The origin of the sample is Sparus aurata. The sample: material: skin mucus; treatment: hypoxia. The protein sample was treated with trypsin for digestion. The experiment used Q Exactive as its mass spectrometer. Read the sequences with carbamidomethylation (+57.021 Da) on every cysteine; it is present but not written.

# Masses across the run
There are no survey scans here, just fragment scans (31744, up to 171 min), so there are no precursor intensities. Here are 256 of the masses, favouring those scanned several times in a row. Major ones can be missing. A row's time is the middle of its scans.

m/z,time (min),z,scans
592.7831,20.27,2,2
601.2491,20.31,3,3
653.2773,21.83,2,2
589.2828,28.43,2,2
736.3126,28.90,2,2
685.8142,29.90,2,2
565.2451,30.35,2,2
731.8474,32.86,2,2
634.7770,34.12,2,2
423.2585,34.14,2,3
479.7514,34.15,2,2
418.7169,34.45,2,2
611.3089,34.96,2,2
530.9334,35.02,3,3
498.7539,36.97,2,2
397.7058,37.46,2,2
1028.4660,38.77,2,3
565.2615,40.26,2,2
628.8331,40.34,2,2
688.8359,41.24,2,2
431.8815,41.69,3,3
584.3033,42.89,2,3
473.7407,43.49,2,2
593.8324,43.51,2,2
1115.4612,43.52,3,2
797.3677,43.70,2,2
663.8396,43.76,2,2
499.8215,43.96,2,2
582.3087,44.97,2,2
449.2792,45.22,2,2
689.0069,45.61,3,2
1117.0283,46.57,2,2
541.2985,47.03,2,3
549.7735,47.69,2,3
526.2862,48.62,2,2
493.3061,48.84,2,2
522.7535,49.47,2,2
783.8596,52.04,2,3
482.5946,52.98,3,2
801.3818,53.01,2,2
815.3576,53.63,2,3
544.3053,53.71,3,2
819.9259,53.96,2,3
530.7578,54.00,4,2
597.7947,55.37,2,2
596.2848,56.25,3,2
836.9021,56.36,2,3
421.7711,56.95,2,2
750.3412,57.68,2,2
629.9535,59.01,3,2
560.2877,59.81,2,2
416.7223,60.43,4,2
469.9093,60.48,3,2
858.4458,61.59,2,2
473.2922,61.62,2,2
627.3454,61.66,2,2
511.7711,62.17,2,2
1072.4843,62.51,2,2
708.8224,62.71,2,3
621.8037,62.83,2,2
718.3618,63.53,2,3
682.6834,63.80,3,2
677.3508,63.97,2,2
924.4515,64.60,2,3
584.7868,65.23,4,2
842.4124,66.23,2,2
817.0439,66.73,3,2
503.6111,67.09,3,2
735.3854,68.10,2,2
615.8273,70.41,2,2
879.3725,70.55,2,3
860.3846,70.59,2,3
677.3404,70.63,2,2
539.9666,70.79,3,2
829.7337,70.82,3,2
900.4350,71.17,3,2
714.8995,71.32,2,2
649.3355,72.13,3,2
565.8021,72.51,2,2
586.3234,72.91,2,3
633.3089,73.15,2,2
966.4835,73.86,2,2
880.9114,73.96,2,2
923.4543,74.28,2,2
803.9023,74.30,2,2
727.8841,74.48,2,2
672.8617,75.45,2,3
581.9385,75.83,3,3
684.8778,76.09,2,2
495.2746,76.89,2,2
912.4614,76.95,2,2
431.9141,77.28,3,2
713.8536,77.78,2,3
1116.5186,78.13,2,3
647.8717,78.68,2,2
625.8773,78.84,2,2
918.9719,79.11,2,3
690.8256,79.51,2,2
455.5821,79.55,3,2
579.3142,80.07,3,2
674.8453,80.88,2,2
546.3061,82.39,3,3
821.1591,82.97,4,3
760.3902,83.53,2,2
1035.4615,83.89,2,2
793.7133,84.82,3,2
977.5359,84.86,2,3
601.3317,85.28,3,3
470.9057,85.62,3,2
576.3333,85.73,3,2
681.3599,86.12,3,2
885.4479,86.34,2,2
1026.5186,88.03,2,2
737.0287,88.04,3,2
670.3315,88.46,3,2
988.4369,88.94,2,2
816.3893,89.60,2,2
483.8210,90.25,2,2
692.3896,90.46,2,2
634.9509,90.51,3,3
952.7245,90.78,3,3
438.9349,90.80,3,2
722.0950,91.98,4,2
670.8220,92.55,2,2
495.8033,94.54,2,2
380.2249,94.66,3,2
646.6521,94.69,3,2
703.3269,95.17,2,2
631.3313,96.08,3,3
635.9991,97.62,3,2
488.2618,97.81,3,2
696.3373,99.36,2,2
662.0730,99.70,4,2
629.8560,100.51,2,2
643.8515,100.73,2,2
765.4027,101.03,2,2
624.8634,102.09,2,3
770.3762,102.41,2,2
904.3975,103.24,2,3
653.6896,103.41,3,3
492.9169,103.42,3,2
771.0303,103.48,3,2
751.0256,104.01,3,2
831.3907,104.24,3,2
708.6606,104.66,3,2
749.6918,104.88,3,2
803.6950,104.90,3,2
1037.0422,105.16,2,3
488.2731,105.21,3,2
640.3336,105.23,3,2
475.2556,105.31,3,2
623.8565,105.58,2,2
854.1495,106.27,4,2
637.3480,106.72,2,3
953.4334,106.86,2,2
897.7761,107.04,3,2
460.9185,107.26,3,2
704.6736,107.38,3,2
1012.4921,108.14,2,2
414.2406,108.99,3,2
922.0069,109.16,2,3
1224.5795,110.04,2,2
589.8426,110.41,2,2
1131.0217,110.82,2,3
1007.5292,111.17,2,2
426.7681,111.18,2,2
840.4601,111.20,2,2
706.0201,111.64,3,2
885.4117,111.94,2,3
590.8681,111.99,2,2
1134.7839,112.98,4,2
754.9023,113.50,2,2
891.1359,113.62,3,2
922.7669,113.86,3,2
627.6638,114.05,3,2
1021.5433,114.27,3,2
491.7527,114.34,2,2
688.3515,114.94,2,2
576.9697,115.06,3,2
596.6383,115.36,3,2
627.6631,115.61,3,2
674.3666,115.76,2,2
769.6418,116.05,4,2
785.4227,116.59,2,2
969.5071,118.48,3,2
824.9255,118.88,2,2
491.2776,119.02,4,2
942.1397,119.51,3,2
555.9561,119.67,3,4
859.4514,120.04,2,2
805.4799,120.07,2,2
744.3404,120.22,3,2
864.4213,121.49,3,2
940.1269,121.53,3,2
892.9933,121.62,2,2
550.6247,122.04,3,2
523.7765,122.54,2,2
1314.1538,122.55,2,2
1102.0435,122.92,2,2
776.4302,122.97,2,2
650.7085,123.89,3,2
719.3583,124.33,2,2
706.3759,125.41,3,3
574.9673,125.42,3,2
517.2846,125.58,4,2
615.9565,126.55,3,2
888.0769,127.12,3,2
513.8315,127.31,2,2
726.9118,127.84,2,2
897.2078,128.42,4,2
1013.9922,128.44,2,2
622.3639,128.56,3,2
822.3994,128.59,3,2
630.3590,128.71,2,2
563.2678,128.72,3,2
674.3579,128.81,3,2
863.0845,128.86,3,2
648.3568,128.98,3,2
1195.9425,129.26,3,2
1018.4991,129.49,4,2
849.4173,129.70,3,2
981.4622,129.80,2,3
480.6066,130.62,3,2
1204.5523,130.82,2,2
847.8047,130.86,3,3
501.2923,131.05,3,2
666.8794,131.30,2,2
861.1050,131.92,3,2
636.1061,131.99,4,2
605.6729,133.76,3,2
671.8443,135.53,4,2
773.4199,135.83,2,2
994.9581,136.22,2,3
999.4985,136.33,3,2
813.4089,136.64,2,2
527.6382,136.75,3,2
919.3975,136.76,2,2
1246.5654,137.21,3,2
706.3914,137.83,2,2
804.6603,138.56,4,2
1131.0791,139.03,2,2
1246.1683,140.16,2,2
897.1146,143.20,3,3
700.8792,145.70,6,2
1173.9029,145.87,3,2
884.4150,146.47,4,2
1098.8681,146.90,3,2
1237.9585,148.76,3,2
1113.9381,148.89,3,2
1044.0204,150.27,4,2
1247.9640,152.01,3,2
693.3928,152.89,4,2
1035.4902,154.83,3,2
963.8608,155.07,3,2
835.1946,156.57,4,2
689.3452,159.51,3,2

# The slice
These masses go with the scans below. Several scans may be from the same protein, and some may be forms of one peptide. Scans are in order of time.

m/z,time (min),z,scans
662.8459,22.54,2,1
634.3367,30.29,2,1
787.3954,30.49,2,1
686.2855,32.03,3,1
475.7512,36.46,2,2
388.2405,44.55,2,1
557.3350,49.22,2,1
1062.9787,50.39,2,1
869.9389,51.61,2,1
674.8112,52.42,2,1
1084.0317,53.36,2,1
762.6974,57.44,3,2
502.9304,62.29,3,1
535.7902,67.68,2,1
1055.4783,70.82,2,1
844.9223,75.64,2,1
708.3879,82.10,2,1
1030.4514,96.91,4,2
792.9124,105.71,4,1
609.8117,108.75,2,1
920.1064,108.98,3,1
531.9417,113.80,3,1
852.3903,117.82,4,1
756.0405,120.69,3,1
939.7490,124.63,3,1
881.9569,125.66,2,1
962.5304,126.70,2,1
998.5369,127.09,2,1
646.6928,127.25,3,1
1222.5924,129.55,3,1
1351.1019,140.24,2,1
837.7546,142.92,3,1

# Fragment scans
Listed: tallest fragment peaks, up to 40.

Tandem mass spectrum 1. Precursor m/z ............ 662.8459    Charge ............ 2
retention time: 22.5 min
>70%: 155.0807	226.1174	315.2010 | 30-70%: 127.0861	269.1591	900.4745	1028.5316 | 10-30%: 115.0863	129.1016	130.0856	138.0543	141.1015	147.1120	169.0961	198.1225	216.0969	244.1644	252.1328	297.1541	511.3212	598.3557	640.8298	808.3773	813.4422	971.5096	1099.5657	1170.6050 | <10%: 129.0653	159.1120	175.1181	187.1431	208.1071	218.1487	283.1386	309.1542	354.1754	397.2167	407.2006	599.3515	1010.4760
Plausible peptides: {"GPAAGASSQSPVPAK": "99%"}
From: Ubiquitin carboxyl-terminal hydrolase 8 (USP8, A0A671Y1Z4)
Fragment assignments:
m/z 127.0861: a2
m/z 129.0653: internal AG
m/z 129.1016: y1-18
m/z 130.0856: y1-17
m/z 141.1015: internal PA-28
m/z 147.1120: y1
m/z 155.0807: b2
m/z 169.0961: internal PA
m/z 198.1225: a3
m/z 208.1071: b3-18
m/z 216.0969: internal SQ
m/z 218.1487: y2
m/z 226.1174: b3
m/z 269.1591: a4
m/z 297.1541: b4
m/z 315.2010: y3
m/z 354.1754: b5
m/z 407.2006: b6-18
m/z 511.3212: y5
m/z 598.3557: y6
m/z 813.4422: y8
m/z 900.4745: y9
m/z 971.5096: y10
m/z 1010.4760: b12
m/z 1028.5316: y11
m/z 1099.5657: y12
m/z 1170.6050: y13

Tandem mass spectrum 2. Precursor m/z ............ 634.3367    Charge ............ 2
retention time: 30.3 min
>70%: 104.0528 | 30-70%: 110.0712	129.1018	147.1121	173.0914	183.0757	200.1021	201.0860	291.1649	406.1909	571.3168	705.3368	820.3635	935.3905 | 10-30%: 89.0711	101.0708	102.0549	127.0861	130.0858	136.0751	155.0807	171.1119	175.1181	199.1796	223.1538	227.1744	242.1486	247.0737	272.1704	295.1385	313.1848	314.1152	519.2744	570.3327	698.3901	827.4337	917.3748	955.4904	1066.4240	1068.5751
Plausible peptides: {"AQLQEQGIQPR": "90%"}
From: RNA binding motif protein 10 (RBM10, A0A671US86)
Fragment assignments:
m/z 101.0708: imm Q
m/z 102.0549: imm E
m/z 175.1181: y1
m/z 183.0757: b2-17
m/z 200.1021: b2
m/z 272.1704: y2
m/z 313.1848: b3
m/z 570.3327: y5
m/z 698.3901: y6
m/z 827.4337: y7
m/z 955.4904: y8
m/z 1068.5751: y9
Probable second peptide in the scan: EAMDDGEIDGSK, charge 2, m/z 633.76; its peaks: y1 147.1121, b2 201.0860, y3 291.1649, y4 406.1909, y5 519.2744, y7 705.3368, y8 820.3635, y9 935.3905, y10 1066.4240

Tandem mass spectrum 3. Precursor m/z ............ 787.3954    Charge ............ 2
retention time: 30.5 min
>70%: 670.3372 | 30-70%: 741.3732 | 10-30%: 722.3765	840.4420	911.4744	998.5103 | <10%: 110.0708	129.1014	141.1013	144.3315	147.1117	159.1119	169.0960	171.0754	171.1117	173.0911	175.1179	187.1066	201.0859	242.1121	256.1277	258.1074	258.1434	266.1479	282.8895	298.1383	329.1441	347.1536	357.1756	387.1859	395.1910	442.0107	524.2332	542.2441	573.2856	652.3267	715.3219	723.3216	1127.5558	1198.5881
Plausible peptides: no reliable match

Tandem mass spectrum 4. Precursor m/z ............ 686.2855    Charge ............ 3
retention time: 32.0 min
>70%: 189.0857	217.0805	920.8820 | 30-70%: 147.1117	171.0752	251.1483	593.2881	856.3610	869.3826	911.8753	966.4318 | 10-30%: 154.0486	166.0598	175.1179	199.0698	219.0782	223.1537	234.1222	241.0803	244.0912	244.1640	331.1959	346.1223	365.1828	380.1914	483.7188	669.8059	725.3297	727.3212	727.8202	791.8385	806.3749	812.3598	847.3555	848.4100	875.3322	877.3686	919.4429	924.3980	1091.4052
Plausible peptides: {"SEEEEDRESPGSSCLSMK": "99%"}
From: a variant or close relative of NACHT domain-containing protein (A0A671W4P2)
Fragment assignments:
m/z 147.1117: y1
m/z 189.0857: a2
m/z 199.0698: b2-18
m/z 217.0805: b2
m/z 219.0782: internal SM
m/z 346.1223: b3
m/z 365.1828: y3
m/z 483.7188: y9^2+
m/z 669.8059: y12^2+
m/z 725.3297: y6
m/z 727.3212: y13^2+
m/z 727.8202: y13^2+ iso1
m/z 791.8385: y14^2+
m/z 812.3598: y7
m/z 847.3555: y15-18^2+
m/z 856.3610: y15^2+
m/z 869.3826: y8
m/z 875.3322: b7
m/z 911.8753: y16-18^2+
m/z 920.8820: y16^2+
m/z 966.4318: y9
m/z 1091.4052: b9

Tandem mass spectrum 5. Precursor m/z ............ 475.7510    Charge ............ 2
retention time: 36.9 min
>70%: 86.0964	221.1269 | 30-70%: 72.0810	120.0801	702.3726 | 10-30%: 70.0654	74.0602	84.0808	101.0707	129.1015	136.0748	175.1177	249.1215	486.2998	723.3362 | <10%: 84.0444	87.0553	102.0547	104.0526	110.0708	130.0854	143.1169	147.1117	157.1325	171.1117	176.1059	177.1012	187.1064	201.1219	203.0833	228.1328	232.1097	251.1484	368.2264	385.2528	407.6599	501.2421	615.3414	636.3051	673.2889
Plausible peptides: {"TFSETPIR": "99%"}
From: NACHT domain-containing protein (A0A671W4P2)
Fragment assignments:
m/z 70.0654: imm P
m/z 74.0602: a1
m/z 84.0444: imm E-18
m/z 86.0964: imm L/I
m/z 102.0547: imm E
m/z 120.0801: imm F
m/z 175.1177: y1
m/z 221.1269: a2
m/z 249.1215: b2
m/z 368.2264: y3-17
m/z 385.2528: y3
m/z 486.2998: y4
m/z 615.3414: y5
m/z 702.3726: y6

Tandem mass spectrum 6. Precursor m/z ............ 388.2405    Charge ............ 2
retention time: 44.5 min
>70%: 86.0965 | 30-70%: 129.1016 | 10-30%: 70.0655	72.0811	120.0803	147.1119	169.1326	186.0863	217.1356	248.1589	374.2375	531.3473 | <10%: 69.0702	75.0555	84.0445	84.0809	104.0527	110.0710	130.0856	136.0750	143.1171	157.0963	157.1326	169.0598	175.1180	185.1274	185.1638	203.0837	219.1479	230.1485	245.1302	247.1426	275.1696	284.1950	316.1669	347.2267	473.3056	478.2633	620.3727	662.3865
Plausible peptides: {"IMALVTK": "98%"}
From: ST13 Hsp70 interacting protein (st13, A0A671VZB6)
Fragment assignments:
m/z 72.0811: imm V
m/z 84.0809: imm K-17
m/z 86.0965: imm L/I
m/z 104.0527: imm M
m/z 129.1016: y1-18
m/z 130.0856: y1-17
m/z 147.1119: y1
m/z 157.1326: internal AL-28
m/z 185.1274: internal AL
m/z 203.0837: internal MA
m/z 217.1356: a2
m/z 230.1485: y2-18
m/z 245.1302: b2
m/z 248.1589: y2
m/z 284.1950: internal ALV
m/z 316.1669: b3
m/z 347.2267: y3
m/z 531.3473: y5
m/z 662.3865: y6
Probable second peptide in the scan: GVFVVGAK, charge 2, m/z 388.74; its peaks: b2 157.0963, y3 275.1696, y4 374.2375, y5 473.3056, y6 620.3727

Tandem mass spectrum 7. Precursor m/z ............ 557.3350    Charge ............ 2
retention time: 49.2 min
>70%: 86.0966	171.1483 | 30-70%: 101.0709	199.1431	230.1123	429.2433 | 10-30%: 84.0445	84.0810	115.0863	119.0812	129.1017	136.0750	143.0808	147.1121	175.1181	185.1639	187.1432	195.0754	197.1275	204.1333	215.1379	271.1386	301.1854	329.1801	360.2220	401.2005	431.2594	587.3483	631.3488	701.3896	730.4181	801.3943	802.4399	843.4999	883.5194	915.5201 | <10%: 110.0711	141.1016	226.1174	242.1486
Plausible peptides: {"VVLTNGVAGVGK": "99%"}
From: NACHT domain-containing protein (A0A671W4P2)
Fragment assignments:
m/z 84.0810: imm K-17
m/z 86.0966: imm L/I
m/z 129.1017: y1-18
m/z 147.1121: y1
m/z 171.1483: a2
m/z 187.1432: internal LT-28
m/z 197.1275: internal LT-18
m/z 199.1431: b2
m/z 204.1333: y2
m/z 215.1379: internal LT
m/z 271.1386: internal NGV
m/z 329.1801: internal LTN
m/z 360.2220: y4
m/z 431.2594: y5
m/z 587.3483: y7
m/z 701.3896: y8
m/z 802.4399: y9
m/z 915.5201: y10

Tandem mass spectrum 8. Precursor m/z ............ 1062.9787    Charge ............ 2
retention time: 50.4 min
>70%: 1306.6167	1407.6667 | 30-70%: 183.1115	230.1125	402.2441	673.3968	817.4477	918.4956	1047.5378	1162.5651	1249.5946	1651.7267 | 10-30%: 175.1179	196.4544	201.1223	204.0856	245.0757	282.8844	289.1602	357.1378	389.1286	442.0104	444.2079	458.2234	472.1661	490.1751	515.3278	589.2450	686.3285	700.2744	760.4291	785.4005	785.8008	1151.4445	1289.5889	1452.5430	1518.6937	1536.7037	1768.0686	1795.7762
Plausible peptides: {"VTEGSDETGSDETGSGTLLNR": "99%"}
From: a variant or close relative of NACHT domain-containing protein (A0A671W4P2)
Fragment assignments:
m/z 175.1179: y1
m/z 183.1115: b2-18
m/z 201.1223: b2
m/z 245.0757: internal DE
m/z 289.1602: y2
m/z 389.1286: internal EGSD
m/z 402.2441: y3
m/z 515.3278: y4
m/z 589.2450: b6
m/z 673.3968: y6
m/z 700.2744: b7-18
m/z 760.4291: y7
m/z 817.4477: y8
m/z 918.4956: y9
m/z 1047.5378: y10
m/z 1162.5651: y11
m/z 1249.5946: y12
m/z 1289.5889: y13-17
m/z 1306.6167: y13
m/z 1407.6667: y14
m/z 1452.5430: b15
m/z 1518.6937: y15-18
m/z 1536.7037: y15
m/z 1651.7267: y16
m/z 1795.7762: y18

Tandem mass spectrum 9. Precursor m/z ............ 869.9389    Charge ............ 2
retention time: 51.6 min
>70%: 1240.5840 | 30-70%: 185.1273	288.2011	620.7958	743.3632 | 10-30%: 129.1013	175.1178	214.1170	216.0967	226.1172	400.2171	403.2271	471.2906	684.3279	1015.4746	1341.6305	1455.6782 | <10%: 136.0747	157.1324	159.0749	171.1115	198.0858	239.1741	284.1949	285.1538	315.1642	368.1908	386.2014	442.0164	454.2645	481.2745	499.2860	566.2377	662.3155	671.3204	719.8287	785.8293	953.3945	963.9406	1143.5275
Plausible peptides: {"IAVNTPQGSQPQDDLR": "99%"}
From: 5'-3' exonuclease PLD3 (PLD3, A0A671V894)
Fragment assignments:
m/z 157.1324: a2
m/z 171.1115: internal AV
m/z 175.1178: y1
m/z 185.1273: b2
m/z 198.0858: internal NT-18
m/z 214.1170: internal VN
m/z 216.0967: internal NT
m/z 226.1172: internal PQ
m/z 284.1949: b3
m/z 285.1538: internal AVN
m/z 288.2011: y2
m/z 315.1642: internal VNT
m/z 386.2014: y3-17
m/z 403.2271: y3
m/z 471.2906: a5
m/z 481.2745: b5-18
m/z 499.2860: b5
m/z 620.7958: y11^2+
m/z 662.3155: y12-18^2+
m/z 671.3204: y12^2+
m/z 719.8287: y13-17^2+
m/z 743.3632: y6
m/z 1015.4746: y9
m/z 1143.5275: y10
m/z 1240.5840: y11
m/z 1341.6305: y12
m/z 1455.6782: y13

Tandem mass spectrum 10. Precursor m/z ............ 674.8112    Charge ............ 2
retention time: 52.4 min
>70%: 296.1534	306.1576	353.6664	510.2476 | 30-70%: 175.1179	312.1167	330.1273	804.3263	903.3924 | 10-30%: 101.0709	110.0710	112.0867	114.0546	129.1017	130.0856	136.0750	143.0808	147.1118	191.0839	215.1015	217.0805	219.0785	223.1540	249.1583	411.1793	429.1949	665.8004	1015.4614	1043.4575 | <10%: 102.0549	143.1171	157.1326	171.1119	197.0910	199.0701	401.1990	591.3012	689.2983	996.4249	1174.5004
Plausible peptides: {"[Acetyl]-ATDVVDDREMR": "99%"}
From: DNA replication licensing factor MCM3 (MCM3, A0A671WT21)
Fragment assignments:
m/z 102.0549: imm E
m/z 112.0867: imm R-17
m/z 114.0546: b1
m/z 175.1179: y1
m/z 197.0910: b2-18
m/z 199.0701: internal TD-18
m/z 215.1015: b2
m/z 217.0805: internal TD
m/z 306.1576: y2
m/z 312.1167: b3-18
m/z 330.1273: b3
m/z 353.6664: y5^2+
m/z 401.1990: a4
m/z 411.1793: y6^2+
m/z 429.1949: b4
m/z 510.2476: y8^2+
m/z 591.3012: y4
m/z 665.8004: p-18^2+
m/z 689.2983: y5-17
m/z 804.3263: y6-17
m/z 903.3924: y7-17
m/z 1015.4614: a9
m/z 1043.4575: b9
m/z 1174.5004: b10

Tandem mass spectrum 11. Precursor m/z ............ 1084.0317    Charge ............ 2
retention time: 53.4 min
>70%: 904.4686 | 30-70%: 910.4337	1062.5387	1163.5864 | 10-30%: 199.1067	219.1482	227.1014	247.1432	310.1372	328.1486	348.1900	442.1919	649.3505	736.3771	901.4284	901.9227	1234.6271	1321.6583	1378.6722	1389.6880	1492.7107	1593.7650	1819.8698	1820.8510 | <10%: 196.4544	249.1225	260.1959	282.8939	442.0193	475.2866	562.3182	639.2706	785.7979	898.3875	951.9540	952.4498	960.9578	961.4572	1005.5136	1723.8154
Plausible peptides: {"VFTPETNGSATGTPASSSSQLK": "99%"}
From: LIM domain and actin binding 1a (lima1a, A0A671V811)
Fragment assignments:
m/z 199.1067: internal TP
m/z 219.1482: a2
m/z 227.1014: internal PE
m/z 247.1432: b2
m/z 249.1225: internal FT
m/z 260.1959: y2
m/z 310.1372: internal TPE-18
m/z 328.1486: internal TPE
m/z 348.1900: b3
m/z 442.1919: internal PETN
m/z 475.2866: y4
m/z 562.3182: y5
m/z 649.3505: y6
m/z 736.3771: y7
m/z 901.4284: y19-18^2+
m/z 901.9227: y19-17^2+
m/z 904.4686: y9
m/z 910.4337: y19^2+
m/z 951.9540: y20-18^2+
m/z 952.4498: y20-17^2+
m/z 960.9578: y20^2+
m/z 961.4572: y20^2+ iso1
m/z 1005.5136: y10
m/z 1062.5387: y11
m/z 1163.5864: y12
m/z 1234.6271: y13
m/z 1321.6583: y14
m/z 1378.6722: y15
m/z 1492.7107: y16
m/z 1593.7650: y17
m/z 1819.8698: y19

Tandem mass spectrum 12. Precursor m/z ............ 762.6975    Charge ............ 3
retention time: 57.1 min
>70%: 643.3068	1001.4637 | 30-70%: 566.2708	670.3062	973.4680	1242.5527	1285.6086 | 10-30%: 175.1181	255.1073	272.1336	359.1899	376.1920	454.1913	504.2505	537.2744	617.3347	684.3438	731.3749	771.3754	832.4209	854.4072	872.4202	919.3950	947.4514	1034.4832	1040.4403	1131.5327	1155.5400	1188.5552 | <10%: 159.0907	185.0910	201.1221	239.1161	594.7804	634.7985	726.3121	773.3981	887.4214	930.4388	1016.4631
Plausible peptides: {"DRPPAFSTEPGPSDTNLQSNR": "99%"}
From: a variant or close relative of NACHT domain-containing protein (A0A671W4P2)
Fragment assignments:
m/z 175.1181: y1
m/z 185.0910: internal PS
m/z 255.1073: b2-17
m/z 272.1336: b2
m/z 376.1920: y3
m/z 454.1913: internal PGPSD
m/z 504.2505: y4
m/z 537.2744: b5
m/z 566.2708: y10^2+
m/z 594.7804: y11^2+
m/z 617.3347: y5
m/z 634.7985: y12-17^2+
m/z 643.3068: y12^2+
m/z 684.3438: b6
m/z 731.3749: y6
m/z 771.3754: b7
m/z 832.4209: y7
m/z 854.4072: b8-18
m/z 872.4202: b8
m/z 947.4514: y8
m/z 973.4680: a9
m/z 1001.4637: b9
m/z 1016.4631: y9-18
m/z 1034.4832: y9
m/z 1131.5327: y10
m/z 1155.5400: b11
m/z 1188.5552: y11
m/z 1285.6086: y12

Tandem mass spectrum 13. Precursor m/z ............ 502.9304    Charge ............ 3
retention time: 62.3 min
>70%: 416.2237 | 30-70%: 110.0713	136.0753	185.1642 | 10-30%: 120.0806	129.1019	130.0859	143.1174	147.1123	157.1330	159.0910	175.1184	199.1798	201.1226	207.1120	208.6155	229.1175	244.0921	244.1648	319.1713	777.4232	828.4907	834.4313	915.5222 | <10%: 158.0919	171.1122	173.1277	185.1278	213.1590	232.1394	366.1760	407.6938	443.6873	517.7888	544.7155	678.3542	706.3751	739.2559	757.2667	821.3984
Plausible peptides: no confident match

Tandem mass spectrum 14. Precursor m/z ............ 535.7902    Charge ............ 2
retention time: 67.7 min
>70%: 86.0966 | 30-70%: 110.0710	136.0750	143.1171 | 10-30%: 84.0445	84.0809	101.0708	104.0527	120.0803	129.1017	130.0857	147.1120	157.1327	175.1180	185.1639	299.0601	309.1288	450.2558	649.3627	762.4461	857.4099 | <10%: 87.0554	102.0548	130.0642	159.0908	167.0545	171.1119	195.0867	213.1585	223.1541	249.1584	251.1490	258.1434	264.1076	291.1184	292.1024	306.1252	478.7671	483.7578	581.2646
Plausible peptides: {"NGHLDLFVR": "99%"}
From: NACHT domain-containing protein (A0A671W4P2)
Fragment assignments:
m/z 86.0966: imm L/I
m/z 87.0554: a1
m/z 110.0710: imm H
m/z 120.0803: imm F
m/z 175.1180: y1
m/z 195.0867: internal GH
m/z 223.1541: internal HL-28
m/z 251.1490: internal HL
m/z 291.1184: b3-18
m/z 292.1024: b3-17
m/z 309.1288: b3
m/z 450.2558: y7^2+
m/z 478.7671: y8^2+
m/z 649.3627: y5
m/z 762.4461: y6

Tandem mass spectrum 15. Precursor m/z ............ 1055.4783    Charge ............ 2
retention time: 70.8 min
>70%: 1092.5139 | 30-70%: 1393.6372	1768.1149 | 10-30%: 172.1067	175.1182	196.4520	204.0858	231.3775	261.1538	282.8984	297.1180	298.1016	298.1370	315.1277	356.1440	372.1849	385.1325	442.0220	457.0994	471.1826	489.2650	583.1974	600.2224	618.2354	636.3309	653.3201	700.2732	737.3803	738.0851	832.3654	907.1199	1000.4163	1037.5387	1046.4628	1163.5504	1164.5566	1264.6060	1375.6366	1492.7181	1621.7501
Plausible peptides: {"QADSSEVETAPEETFVENK": "99%"}
From: Beclin-1 (BECN2, A0A671XS68)
Fragment assignments:
m/z 172.1067: a2
m/z 261.1538: y2
m/z 297.1180: b3-18
m/z 298.1016: b3-17
m/z 298.1370: internal APE
m/z 315.1277: b3
m/z 356.1440: internal PEE
m/z 372.1849: y3-18
m/z 385.1325: b4-17
m/z 471.1826: b5-18
m/z 489.2650: y4
m/z 600.2224: b6-18
m/z 618.2354: b6
m/z 636.3309: y5
m/z 700.2732: b7-17
m/z 737.3803: y6
m/z 1000.4163: b10-18
m/z 1046.4628: p-18^2+
m/z 1092.5139: y9
m/z 1163.5504: y10
m/z 1164.5566: y10 iso1
m/z 1264.6060: y11
m/z 1375.6366: y12-18
m/z 1393.6372: y12
m/z 1492.7181: y13
m/z 1621.7501: y14

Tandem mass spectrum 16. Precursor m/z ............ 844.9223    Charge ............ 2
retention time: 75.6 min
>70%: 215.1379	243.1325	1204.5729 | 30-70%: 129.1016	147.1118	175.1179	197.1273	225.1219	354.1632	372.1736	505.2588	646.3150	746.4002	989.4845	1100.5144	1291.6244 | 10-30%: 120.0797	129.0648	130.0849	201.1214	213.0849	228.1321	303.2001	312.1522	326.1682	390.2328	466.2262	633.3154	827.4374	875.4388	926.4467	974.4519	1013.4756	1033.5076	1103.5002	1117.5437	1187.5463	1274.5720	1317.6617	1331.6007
Plausible peptides: {"ELELSQNELQDSGVK": "99%"}
From: a variant or close relative of NACHT domain-containing protein (A0A671W4P2)
Fragment assignments:
m/z 129.1016: y1-18
m/z 130.0849: y1-17
m/z 147.1118: y1
m/z 201.1214: internal LS
m/z 215.1379: a2
m/z 225.1219: b2-18
m/z 243.1325: b2
m/z 303.2001: y3
m/z 354.1632: b3-18
m/z 372.1736: b3
m/z 390.2328: y4
m/z 505.2588: y5
m/z 633.3154: y6
m/z 746.4002: y7
m/z 875.4388: y8
m/z 989.4845: y9
m/z 1100.5144: y10-17
m/z 1117.5437: y10
m/z 1187.5463: y11-17
m/z 1204.5729: y11
m/z 1317.6617: y12

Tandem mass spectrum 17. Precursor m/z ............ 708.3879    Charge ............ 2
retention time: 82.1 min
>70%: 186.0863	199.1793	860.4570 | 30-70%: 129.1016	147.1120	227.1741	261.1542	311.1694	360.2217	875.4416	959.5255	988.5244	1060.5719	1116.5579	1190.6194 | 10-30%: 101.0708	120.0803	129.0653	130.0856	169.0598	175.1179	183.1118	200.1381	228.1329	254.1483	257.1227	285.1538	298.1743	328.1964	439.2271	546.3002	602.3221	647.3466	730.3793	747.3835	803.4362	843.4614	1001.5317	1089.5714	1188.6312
Plausible peptides: {"GAVGATVGGVTWVGGK": "99%"}
From: Transmembrane protein 263 (TMEM263, A0A671XP41)
Fragment assignments:
m/z 101.0708: a2
m/z 129.0653: b2
m/z 129.1016: y1-18
m/z 130.0856: y1-17
m/z 147.1120: y1
m/z 200.1381: a3
m/z 228.1329: b3
m/z 261.1542: y3
m/z 285.1538: b4
m/z 360.2217: y4
m/z 439.2271: b6-18
m/z 546.3002: y5
m/z 647.3466: y6
m/z 803.4362: y8
m/z 860.4570: y9
m/z 959.5255: y10
m/z 1060.5719: y11
m/z 1188.6312: y13
Probable second peptide in the scan: GQLDSALQDVNVR, charge 2, m/z 707.87; its peaks: y1 175.1179, b2 186.0863, y5 602.3221, y6 730.3793, y7 843.4614, y9 1001.5317, y10 1116.5579

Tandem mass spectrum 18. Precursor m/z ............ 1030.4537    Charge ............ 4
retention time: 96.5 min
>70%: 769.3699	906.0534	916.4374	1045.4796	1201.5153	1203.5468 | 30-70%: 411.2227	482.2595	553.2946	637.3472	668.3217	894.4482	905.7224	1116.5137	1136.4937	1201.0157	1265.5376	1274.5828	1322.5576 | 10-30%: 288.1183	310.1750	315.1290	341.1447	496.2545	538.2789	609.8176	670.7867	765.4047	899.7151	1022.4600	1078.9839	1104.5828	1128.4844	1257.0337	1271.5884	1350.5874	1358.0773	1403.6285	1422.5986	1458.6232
Plausible peptides: not identified

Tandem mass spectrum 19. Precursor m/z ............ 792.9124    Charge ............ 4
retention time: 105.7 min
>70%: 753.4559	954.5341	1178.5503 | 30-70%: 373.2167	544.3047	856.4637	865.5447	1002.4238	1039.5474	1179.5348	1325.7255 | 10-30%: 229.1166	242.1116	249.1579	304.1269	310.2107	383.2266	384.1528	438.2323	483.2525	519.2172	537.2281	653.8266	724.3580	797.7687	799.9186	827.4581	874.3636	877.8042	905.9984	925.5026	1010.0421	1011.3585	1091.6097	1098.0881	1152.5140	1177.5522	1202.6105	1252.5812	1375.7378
Plausible peptides: {"YSQSAPGSPVSAQPVIMAAPHHPSILPSGVGK picked at isotope +1": "75%", "YSQSAPGSPVSAQ[Deamidated]PVIMAAPHHPSILPSGVGK": "15%"}
From: Forkhead box K1 (FOXK1, A0A671U350)
Fragment assignments for the leading candidate:
m/z 242.1116: internal PGS
m/z 310.2107: internal PVI
m/z 438.2323: internal PGSPV
m/z 483.2525: internal PVSAQ
m/z 519.2172: b5-18
m/z 537.2281: b5
m/z 544.3047: y6
m/z 753.4559: y8-17
m/z 799.9186: y16^2+
m/z 856.4637: y17^2+
m/z 877.8042: y27^3+
m/z 905.9984: y18^2+
m/z 954.5341: y19^2+
m/z 1010.0421: y20-17^2+
m/z 1091.6097: y11
m/z 1325.7255: y13

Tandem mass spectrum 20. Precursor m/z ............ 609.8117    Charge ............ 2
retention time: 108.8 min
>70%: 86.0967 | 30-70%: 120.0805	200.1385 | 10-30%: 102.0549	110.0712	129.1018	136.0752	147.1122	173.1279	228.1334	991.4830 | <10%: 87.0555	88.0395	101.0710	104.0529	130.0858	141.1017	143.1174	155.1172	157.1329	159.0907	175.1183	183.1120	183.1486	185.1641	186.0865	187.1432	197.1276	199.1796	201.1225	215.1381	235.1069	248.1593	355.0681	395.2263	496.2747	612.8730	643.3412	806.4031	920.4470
Plausible peptides: {"NIANYFTFTK": "99%"}
From: Neurobeachin-like protein 2 (NBEAL2, A0A671WLL9)
Fragment assignments:
m/z 86.0967: imm L/I
m/z 87.0555: a1
m/z 120.0805: imm F
m/z 129.1018: y1-18
m/z 130.0858: y1-17
m/z 136.0752: imm Y
m/z 147.1122: y1
m/z 186.0865: internal AN
m/z 200.1385: a2
m/z 228.1334: b2
m/z 248.1593: y2
m/z 395.2263: y3
m/z 496.2747: y4
m/z 643.3412: y5
m/z 806.4031: y6
m/z 920.4470: y7
m/z 991.4830: y8

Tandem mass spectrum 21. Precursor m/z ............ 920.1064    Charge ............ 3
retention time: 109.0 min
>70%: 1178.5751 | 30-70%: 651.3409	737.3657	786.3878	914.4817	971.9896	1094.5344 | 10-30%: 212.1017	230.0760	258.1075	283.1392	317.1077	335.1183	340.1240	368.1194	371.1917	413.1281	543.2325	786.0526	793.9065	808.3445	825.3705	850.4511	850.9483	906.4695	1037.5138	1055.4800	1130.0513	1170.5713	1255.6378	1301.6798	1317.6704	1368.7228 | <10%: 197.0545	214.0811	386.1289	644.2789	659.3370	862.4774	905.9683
Plausible peptides: {"GSSGNPANMDQLLGDGSLAESTPLRDR": "90%"}
From: LIM domain and actin binding 1a (lima1a, A0A671V811)
Fragment assignments:
m/z 212.1017: internal NP
m/z 214.0811: b3-18
m/z 230.0760: internal GDG
m/z 283.1392: internal NPA
m/z 317.1077: internal GDGS
m/z 386.1289: b5-17
m/z 651.3409: y12^2+
m/z 737.3657: y14^2+
m/z 793.9065: y15^2+
m/z 850.4511: y16^2+
m/z 850.9483: y16^2+ iso1
m/z 905.9683: y17-17^2+
m/z 906.4695: y17-17^2+ iso1
m/z 914.4817: y17^2+
m/z 971.9896: y18^2+
m/z 1037.5138: y19^2+
m/z 1094.5344: y20^2+
m/z 1130.0513: y21^2+
m/z 1178.5751: y22^2+
m/z 1301.6798: y12

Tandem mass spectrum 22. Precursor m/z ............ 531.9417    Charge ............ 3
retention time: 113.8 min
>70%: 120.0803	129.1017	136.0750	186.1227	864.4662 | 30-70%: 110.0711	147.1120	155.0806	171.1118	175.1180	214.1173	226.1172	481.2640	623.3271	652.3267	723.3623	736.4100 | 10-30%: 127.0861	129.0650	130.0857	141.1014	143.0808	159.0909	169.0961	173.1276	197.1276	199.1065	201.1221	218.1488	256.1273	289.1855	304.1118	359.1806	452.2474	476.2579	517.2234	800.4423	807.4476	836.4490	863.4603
Plausible peptides: {"NVTSDLQLAAEYAAK": "99%"}
From: Forkhead box K1 (FOXK1, A0A671U350)
Fragment assignments:
m/z 129.1017: y1-18
m/z 130.0857: y1-17
m/z 136.0750: imm Y
m/z 147.1120: y1
m/z 186.1227: a2
m/z 201.1221: y2-17
m/z 214.1173: b2
m/z 218.1488: y2
m/z 289.1855: y3
m/z 304.1118: internal TSD
m/z 452.2474: y4
m/z 517.2234: b5
m/z 652.3267: y6
m/z 723.3623: y7
m/z 836.4490: y8

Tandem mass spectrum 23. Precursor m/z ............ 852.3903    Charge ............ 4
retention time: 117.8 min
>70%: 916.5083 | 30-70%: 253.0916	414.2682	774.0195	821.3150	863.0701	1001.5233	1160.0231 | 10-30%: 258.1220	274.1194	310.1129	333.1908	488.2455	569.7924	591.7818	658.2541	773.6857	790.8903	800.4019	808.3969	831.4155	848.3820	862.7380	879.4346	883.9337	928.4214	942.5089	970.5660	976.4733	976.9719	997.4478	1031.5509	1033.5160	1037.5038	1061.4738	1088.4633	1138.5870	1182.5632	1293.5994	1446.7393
Plausible peptides: {"DHGYNAYPGLPASAHCN[Deamidated]GAWQHGITIETPDR": "85%", "something else": "15%"}
From: ArfGAP with dual PH domains 1 (zgc:92360, A0A671U9X5)
Fragment assignments:
m/z 253.0916: b2
m/z 310.1129: b3
m/z 488.2455: y4
m/z 569.7924: y10^2+
m/z 658.2541: b6
m/z 773.6857: y21^3+
m/z 774.0195: y21^3+ iso1
m/z 790.8903: y14^2+
m/z 821.3150: b7
m/z 831.4155: y7
m/z 862.7380: y24^3+
m/z 863.0701: y24^3+ iso1
m/z 928.4214: y16^2+
m/z 1001.5233: y9
m/z 1088.4633: b10
m/z 1138.5870: y10
m/z 1160.0231: y21^2+
m/z 1293.5994: y24^2+

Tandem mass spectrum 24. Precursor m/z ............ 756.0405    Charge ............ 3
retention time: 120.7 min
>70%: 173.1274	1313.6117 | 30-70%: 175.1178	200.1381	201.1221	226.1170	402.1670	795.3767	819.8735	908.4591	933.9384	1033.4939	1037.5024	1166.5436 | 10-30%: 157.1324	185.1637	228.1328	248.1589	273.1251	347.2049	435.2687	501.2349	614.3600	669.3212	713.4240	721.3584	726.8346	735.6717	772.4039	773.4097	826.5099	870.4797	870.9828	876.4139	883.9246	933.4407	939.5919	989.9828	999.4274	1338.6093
Plausible peptides: {"TVSLNLWDTAGQEEYDRLR": "90%"}
From: Rho-related GTP-binding protein RhoG (rhogd, A0A671WF54)
Fragment assignments:
m/z 173.1274: a2
m/z 175.1178: y1
m/z 201.1221: b2
m/z 669.3212: y11^2+
m/z 726.8346: y12^2+
m/z 819.8735: y13^2+
m/z 876.4139: y14^2+
m/z 933.4407: y15^2+
m/z 933.9384: y15^2+ iso1
m/z 989.9828: y16^2+
m/z 1033.4939: y17^2+

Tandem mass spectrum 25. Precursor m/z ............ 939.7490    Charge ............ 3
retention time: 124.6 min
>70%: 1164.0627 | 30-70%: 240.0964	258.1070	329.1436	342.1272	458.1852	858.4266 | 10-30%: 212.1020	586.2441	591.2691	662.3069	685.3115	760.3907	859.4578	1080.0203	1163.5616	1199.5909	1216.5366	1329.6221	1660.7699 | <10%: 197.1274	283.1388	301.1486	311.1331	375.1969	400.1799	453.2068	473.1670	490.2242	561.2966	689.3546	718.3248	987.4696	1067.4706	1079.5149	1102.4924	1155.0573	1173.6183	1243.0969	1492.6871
Plausible peptides: {"[Acetyl]-SQAEQVPEDMPAYLNDEPVATDNNK": "90%"}
From: Transmembrane protein 263 (TMEM263, A0A671XP41)
Fragment assignments:
m/z 197.1274: internal VP
m/z 240.0964: b2-18
m/z 258.1070: b2
m/z 301.1486: a3
m/z 311.1331: b3-18
m/z 329.1436: b3
m/z 342.1272: internal PED
m/z 375.1969: y3
m/z 458.1852: b4
m/z 473.1670: internal PEDM
m/z 490.2242: y4
m/z 586.2441: b5
m/z 591.2691: y5
m/z 662.3069: y6
m/z 685.3115: b6
m/z 858.4266: y8
m/z 987.4696: y9
m/z 1102.4924: y10
m/z 1216.5366: y11
m/z 1329.6221: y12
m/z 1492.6871: y13
m/z 1660.7699: y15

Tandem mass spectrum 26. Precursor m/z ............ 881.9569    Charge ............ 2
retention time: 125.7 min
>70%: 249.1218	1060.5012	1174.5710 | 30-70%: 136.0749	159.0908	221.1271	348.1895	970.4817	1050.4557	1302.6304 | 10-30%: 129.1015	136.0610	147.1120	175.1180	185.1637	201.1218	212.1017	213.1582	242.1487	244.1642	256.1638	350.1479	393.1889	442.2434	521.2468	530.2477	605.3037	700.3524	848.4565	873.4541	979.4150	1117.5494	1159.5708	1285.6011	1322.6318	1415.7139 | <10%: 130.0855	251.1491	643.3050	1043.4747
Plausible peptides: {"SFLLISPLNDQWSDK": "50%", "GLRDNFQTEIQTVNK": "20%", "something else": "30%"}
From: Cas scaffold protein family member 4 (A0A671WWN4), if the peptide is right
Fragment assignments for the leading candidate:
m/z 129.1015: y1-18
m/z 130.0855: y1-17
m/z 147.1120: y1
m/z 159.0908: imm W
m/z 348.1895: b3
m/z 643.3050: y11-17^2+
m/z 873.4541: p-17^2+
m/z 1285.6011: y11-17
m/z 1302.6304: y11
m/z 1415.7139: y12

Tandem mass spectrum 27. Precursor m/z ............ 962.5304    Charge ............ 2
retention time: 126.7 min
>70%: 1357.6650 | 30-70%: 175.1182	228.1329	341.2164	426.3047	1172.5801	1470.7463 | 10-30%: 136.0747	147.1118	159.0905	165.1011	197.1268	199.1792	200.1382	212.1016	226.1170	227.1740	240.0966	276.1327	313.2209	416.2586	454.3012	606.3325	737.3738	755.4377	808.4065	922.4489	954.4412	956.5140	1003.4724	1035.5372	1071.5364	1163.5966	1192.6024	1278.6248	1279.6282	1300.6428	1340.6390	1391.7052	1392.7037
Plausible peptides: {"LIGGLLGQTDNSPEIIQR": "35%", "LLGGLLGQTDNSPELIQR": "30%", "LLGGLLGQTDNSPEIIQR": "30%"}
From: a variant or close relative of NACHT domain-containing protein (A0A671W4P2)
Fragment assignments for the leading candidate:
m/z 175.1182: y1
m/z 199.1792: a2
m/z 227.1740: b2
m/z 228.1329: internal IGG
m/z 313.2209: a4
m/z 341.2164: b4
m/z 416.2586: y3
m/z 426.3047: a5
m/z 454.3012: b5
m/z 755.4377: y6
m/z 956.5140: y8
m/z 1071.5364: y9
m/z 1172.5801: y10
m/z 1300.6428: y11
m/z 1340.6390: y12-17
m/z 1357.6650: y12
m/z 1470.7463: y13

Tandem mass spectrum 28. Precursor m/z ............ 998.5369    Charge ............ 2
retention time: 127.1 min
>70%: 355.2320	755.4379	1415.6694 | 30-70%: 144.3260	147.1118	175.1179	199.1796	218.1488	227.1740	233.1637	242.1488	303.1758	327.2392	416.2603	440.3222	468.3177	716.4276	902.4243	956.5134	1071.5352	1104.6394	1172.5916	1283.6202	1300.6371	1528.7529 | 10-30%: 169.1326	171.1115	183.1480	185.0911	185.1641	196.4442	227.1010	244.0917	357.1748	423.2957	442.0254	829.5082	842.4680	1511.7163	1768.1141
Plausible peptides: {"LLEGLLGQTDNSPEIIQR": "98%"}
From: a variant or close relative of NACHT domain-containing protein (A0A671W4P2)
Fragment assignments:
m/z 175.1179: y1
m/z 199.1796: a2
m/z 227.1740: b2
m/z 303.1758: y2
m/z 355.2320: internal IIQ
m/z 416.2603: y3
m/z 755.4379: y6
m/z 842.4680: y7
m/z 956.5134: y8
m/z 1071.5352: y9
m/z 1172.5916: y10
m/z 1283.6202: y11-17
m/z 1300.6371: y11

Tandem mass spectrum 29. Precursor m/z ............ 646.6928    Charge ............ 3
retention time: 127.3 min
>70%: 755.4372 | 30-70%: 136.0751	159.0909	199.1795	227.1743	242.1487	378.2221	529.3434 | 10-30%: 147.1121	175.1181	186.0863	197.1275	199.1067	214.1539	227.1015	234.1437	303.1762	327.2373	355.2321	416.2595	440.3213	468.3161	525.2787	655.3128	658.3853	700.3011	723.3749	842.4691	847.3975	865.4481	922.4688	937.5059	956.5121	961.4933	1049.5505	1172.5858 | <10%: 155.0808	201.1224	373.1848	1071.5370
Plausible peptides: {"LLAGLLGQTDNSPEIIQR": "50%", "LLAGLLGQTDNSPELIQR": "50%"}
From: NACHT domain-containing protein (A0A671W4P2)
Fragment assignments for the leading candidate:
m/z 175.1181: y1
m/z 186.0863: internal GQ
m/z 199.1067: internal PE-28
m/z 199.1795: a2
m/z 214.1539: internal IQ-28
m/z 227.1015: internal PE
m/z 227.1743: b2
m/z 242.1487: internal IQ
m/z 303.1762: y2
m/z 327.2373: a4
m/z 355.2321: b4
m/z 378.2221: y6^2+
m/z 416.2595: y3
m/z 440.3213: a5
m/z 468.3161: b5
m/z 529.3434: y4
m/z 658.3853: y5
m/z 755.4372: y6
m/z 842.4691: y7
m/z 956.5121: y8
m/z 1071.5370: y9
m/z 1172.5858: y10

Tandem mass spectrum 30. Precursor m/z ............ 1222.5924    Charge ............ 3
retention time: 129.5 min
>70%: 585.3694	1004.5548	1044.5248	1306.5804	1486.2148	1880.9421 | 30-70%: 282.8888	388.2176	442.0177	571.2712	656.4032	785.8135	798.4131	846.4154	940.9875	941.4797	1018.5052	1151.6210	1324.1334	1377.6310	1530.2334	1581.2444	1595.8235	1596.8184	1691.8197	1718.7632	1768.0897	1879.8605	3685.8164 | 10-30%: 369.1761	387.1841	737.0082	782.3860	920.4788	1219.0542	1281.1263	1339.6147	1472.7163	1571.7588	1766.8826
Plausible peptides: {"TTTTTTSPNLPMSSYSNPTSPEFAFPNHAPSLIR picked at isotope +1": "60%", "something else": "40%"}
From: Neurobeachin-like protein 2 (NBEAL2, A0A671WLL9), if the peptide is right
Fragment assignments:
m/z 387.1841: b4-18
m/z 585.3694: y5
m/z 656.4032: y6
m/z 798.4131: y14^2+
m/z 940.9875: y17^2+
m/z 1004.5548: y9
m/z 1018.5052: b10
m/z 1151.6210: y10
m/z 1324.1334: y24^2+
m/z 1486.2148: y27^2+
m/z 1571.7588: y29-17^2+
m/z 1595.8235: y14
m/z 1596.8184: y14 iso1
m/z 1766.8826: y16-17
m/z 1880.9421: y17

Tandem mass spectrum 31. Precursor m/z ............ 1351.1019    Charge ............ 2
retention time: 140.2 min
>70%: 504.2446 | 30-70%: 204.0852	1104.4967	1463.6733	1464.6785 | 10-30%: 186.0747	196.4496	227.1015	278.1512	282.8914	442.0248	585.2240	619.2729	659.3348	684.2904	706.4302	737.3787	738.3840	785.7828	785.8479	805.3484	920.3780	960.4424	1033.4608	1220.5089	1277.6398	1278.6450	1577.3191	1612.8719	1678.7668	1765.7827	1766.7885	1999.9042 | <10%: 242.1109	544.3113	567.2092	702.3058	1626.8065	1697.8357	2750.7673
Plausible peptides: {"GSGEGGSAVSFSSQPYVAIDWDPEMK": "90%"}
From: ubiquitinyl hydrolase 1 (USP11, A0A671YX24)
Fragment assignments:
m/z 227.1015: internal PE
m/z 278.1512: y2
m/z 504.2446: y4
m/z 544.3113: internal PYVAI
m/z 585.2240: b8-18
m/z 619.2729: y5
m/z 659.3348: internal PYVAID
m/z 684.2904: b9-18
m/z 702.3058: b9
m/z 805.3484: y6
m/z 920.3780: y7
m/z 1033.4608: y8
m/z 1104.4967: y9
m/z 1220.5089: b14-18
m/z 1463.6733: y12
m/z 1464.6785: y12 iso1
m/z 1678.7668: y14
m/z 1765.7827: y15
m/z 1766.7885: y15 iso1
m/z 1999.9042: y17

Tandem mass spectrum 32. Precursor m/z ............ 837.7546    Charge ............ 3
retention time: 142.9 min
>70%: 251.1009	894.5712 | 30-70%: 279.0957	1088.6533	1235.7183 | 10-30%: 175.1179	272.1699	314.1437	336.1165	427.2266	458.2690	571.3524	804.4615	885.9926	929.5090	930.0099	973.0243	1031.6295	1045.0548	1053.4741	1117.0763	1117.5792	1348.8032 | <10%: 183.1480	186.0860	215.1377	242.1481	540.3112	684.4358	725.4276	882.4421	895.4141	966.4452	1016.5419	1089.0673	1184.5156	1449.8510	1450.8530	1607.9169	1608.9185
Plausible peptides: {"DYGSGSSSYGTTLFGHPLLLSVPR": "99%"}
From: ubiquitinyl hydrolase 1 (USP11, A0A671YX24)
Fragment assignments:
m/z 175.1179: y1
m/z 215.1377: internal TL
m/z 251.1009: a2
m/z 272.1699: y2
m/z 279.0957: b2
m/z 336.1165: b3
m/z 458.2690: y4
m/z 571.3524: y5
m/z 684.4358: y6
m/z 725.4276: y13^2+
m/z 804.4615: y15^2+
m/z 885.9926: y16^2+
m/z 894.5712: y8
m/z 929.5090: y17^2+
m/z 930.0099: y17^2+ iso1
m/z 973.0243: y18^2+
m/z 1016.5419: y19^2+
m/z 1031.6295: y9
m/z 1045.0548: y20^2+
m/z 1088.6533: y10
m/z 1117.0763: y22^2+
m/z 1117.5792: y22^2+ iso1
m/z 1235.7183: y11
m/z 1348.8032: y12
m/z 1449.8510: y13
m/z 1450.8530: y13 iso1
m/z 1607.9169: y15
m/z 1608.9185: y15 iso1

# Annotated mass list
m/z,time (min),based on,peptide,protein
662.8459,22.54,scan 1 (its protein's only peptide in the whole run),GPAAGASSQSPVPAK,USP8 (rests on one peptide)
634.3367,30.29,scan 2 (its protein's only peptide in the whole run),AQLQEQGIQPR,RBM10 (rests on one peptide)
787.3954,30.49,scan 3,unknown,-
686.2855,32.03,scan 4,SEEEEDRESPGSSCLSMK,a variant or close relative of NACHT domain-containing protein (A0A671W4P2)
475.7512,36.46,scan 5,TFSETPIR,NACHT domain-containing protein (A0A671W4P2)
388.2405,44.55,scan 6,IMALVTK,st13
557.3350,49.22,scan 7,VVLTNGVAGVGK,NACHT domain-containing protein (A0A671W4P2)
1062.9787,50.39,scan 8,VTEGSDETGSDETGSGTLLNR,a variant or close relative of NACHT domain-containing protein (A0A671W4P2)
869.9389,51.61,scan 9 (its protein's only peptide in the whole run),IAVNTPQGSQPQDDLR,PLD3 (rests on one peptide)
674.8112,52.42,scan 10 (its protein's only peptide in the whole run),[Acetyl]-ATDVVDDREMR,MCM3 (rests on one peptide)
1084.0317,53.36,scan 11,VFTPETNGSATGTPASSSSQLK,lima1a
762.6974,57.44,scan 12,DRPPAFSTEPGPSDTNLQSNR,a variant or close relative of NACHT domain-containing protein (A0A671W4P2)
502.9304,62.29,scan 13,unknown,-
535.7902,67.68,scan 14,NGHLDLFVR,NACHT domain-containing protein (A0A671W4P2)
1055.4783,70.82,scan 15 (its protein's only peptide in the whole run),QADSSEVETAPEETFVENK,BECN2 (rests on one peptide)
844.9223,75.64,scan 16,ELELSQNELQDSGVK,a variant or close relative of NACHT domain-containing protein (A0A671W4P2)
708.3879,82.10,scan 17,GAVGATVGGVTWVGGK,TMEM263
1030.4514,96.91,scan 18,unknown,-
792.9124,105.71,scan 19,YSQSAPGSPVSAQPVIMAAPHHPSILPSGVGK picked at isotope +1 (uncertain),FOXK1
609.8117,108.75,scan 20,NIANYFTFTK,NBEAL2
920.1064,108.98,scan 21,GSSGNPANMDQLLGDGSLAESTPLRDR,lima1a
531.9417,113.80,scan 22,NVTSDLQLAAEYAAK,FOXK1
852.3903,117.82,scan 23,DHGYNAYPGLPASAHCN[Deamidated]GAWQHGITIETPDR,ArfGAP with dual PH domains 1 (A0A671U9X5)
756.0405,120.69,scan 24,TVSLNLWDTAGQEEYDRLR,rhogd
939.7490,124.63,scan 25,[Acetyl]-SQAEQVPEDMPAYLNDEPVATDNNK,TMEM263
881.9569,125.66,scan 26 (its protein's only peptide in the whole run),SFLLISPLNDQWSDK (uncertain),"Cas scaffold protein family member 4 (A0A671WWN4), if the peptide is right (rests on one peptide)"
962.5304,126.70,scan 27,LIGGLLGQTDNSPEIIQR (I or L uncertain),a variant or close relative of NACHT domain-containing protein (A0A671W4P2)
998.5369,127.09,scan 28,LLEGLLGQTDNSPEIIQR,a variant or close relative of NACHT domain-containing protein (A0A671W4P2)
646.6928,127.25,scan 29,LLAGLLGQTDNSPEIIQR (I or L uncertain),NACHT domain-containing protein (A0A671W4P2)
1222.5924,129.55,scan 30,TTTTTTSPNLPMSSYSNPTSPEFAFPNHAPSLIR picked at isotope +1 (uncertain),"NBEAL2, if the peptide is right"
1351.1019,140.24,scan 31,GSGEGGSAVSFSSQPYVAIDWDPEMK,USP11
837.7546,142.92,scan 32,DYGSGSSSYGTTLFGHPLLLSVPR,USP11

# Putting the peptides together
- Scans 4, 5, 7, 8, 12, 14, 16, 27, 28 and 29: 10 peptides of NACHT domain-containing protein (A0A671W4P2) or of its close relatives.
- Scans 11 and 21: 2 peptides of LIM domain and actin binding 1a (lima1a, A0A671V811). These scans cover residues 185-211 and 263-284 of its 698 residues.
- Scans 17 and 25: 2 peptides of Transmembrane protein 263 (TMEM263, A0A671XP41). These scans cover residues 2-26 and 49-64 of its 128 residues.
- Scans 19 and 22: 2 peptides of Forkhead box K1 (FOXK1, A0A671U350). These scans cover residues 243-257 and 453-484 of its 675 residues.
- Scans 31 and 32: 2 peptides of ubiquitinyl hydrolase 1 (USP11, A0A671YX24). These scans cover residues 533-556 and 765-790 of its 922 residues.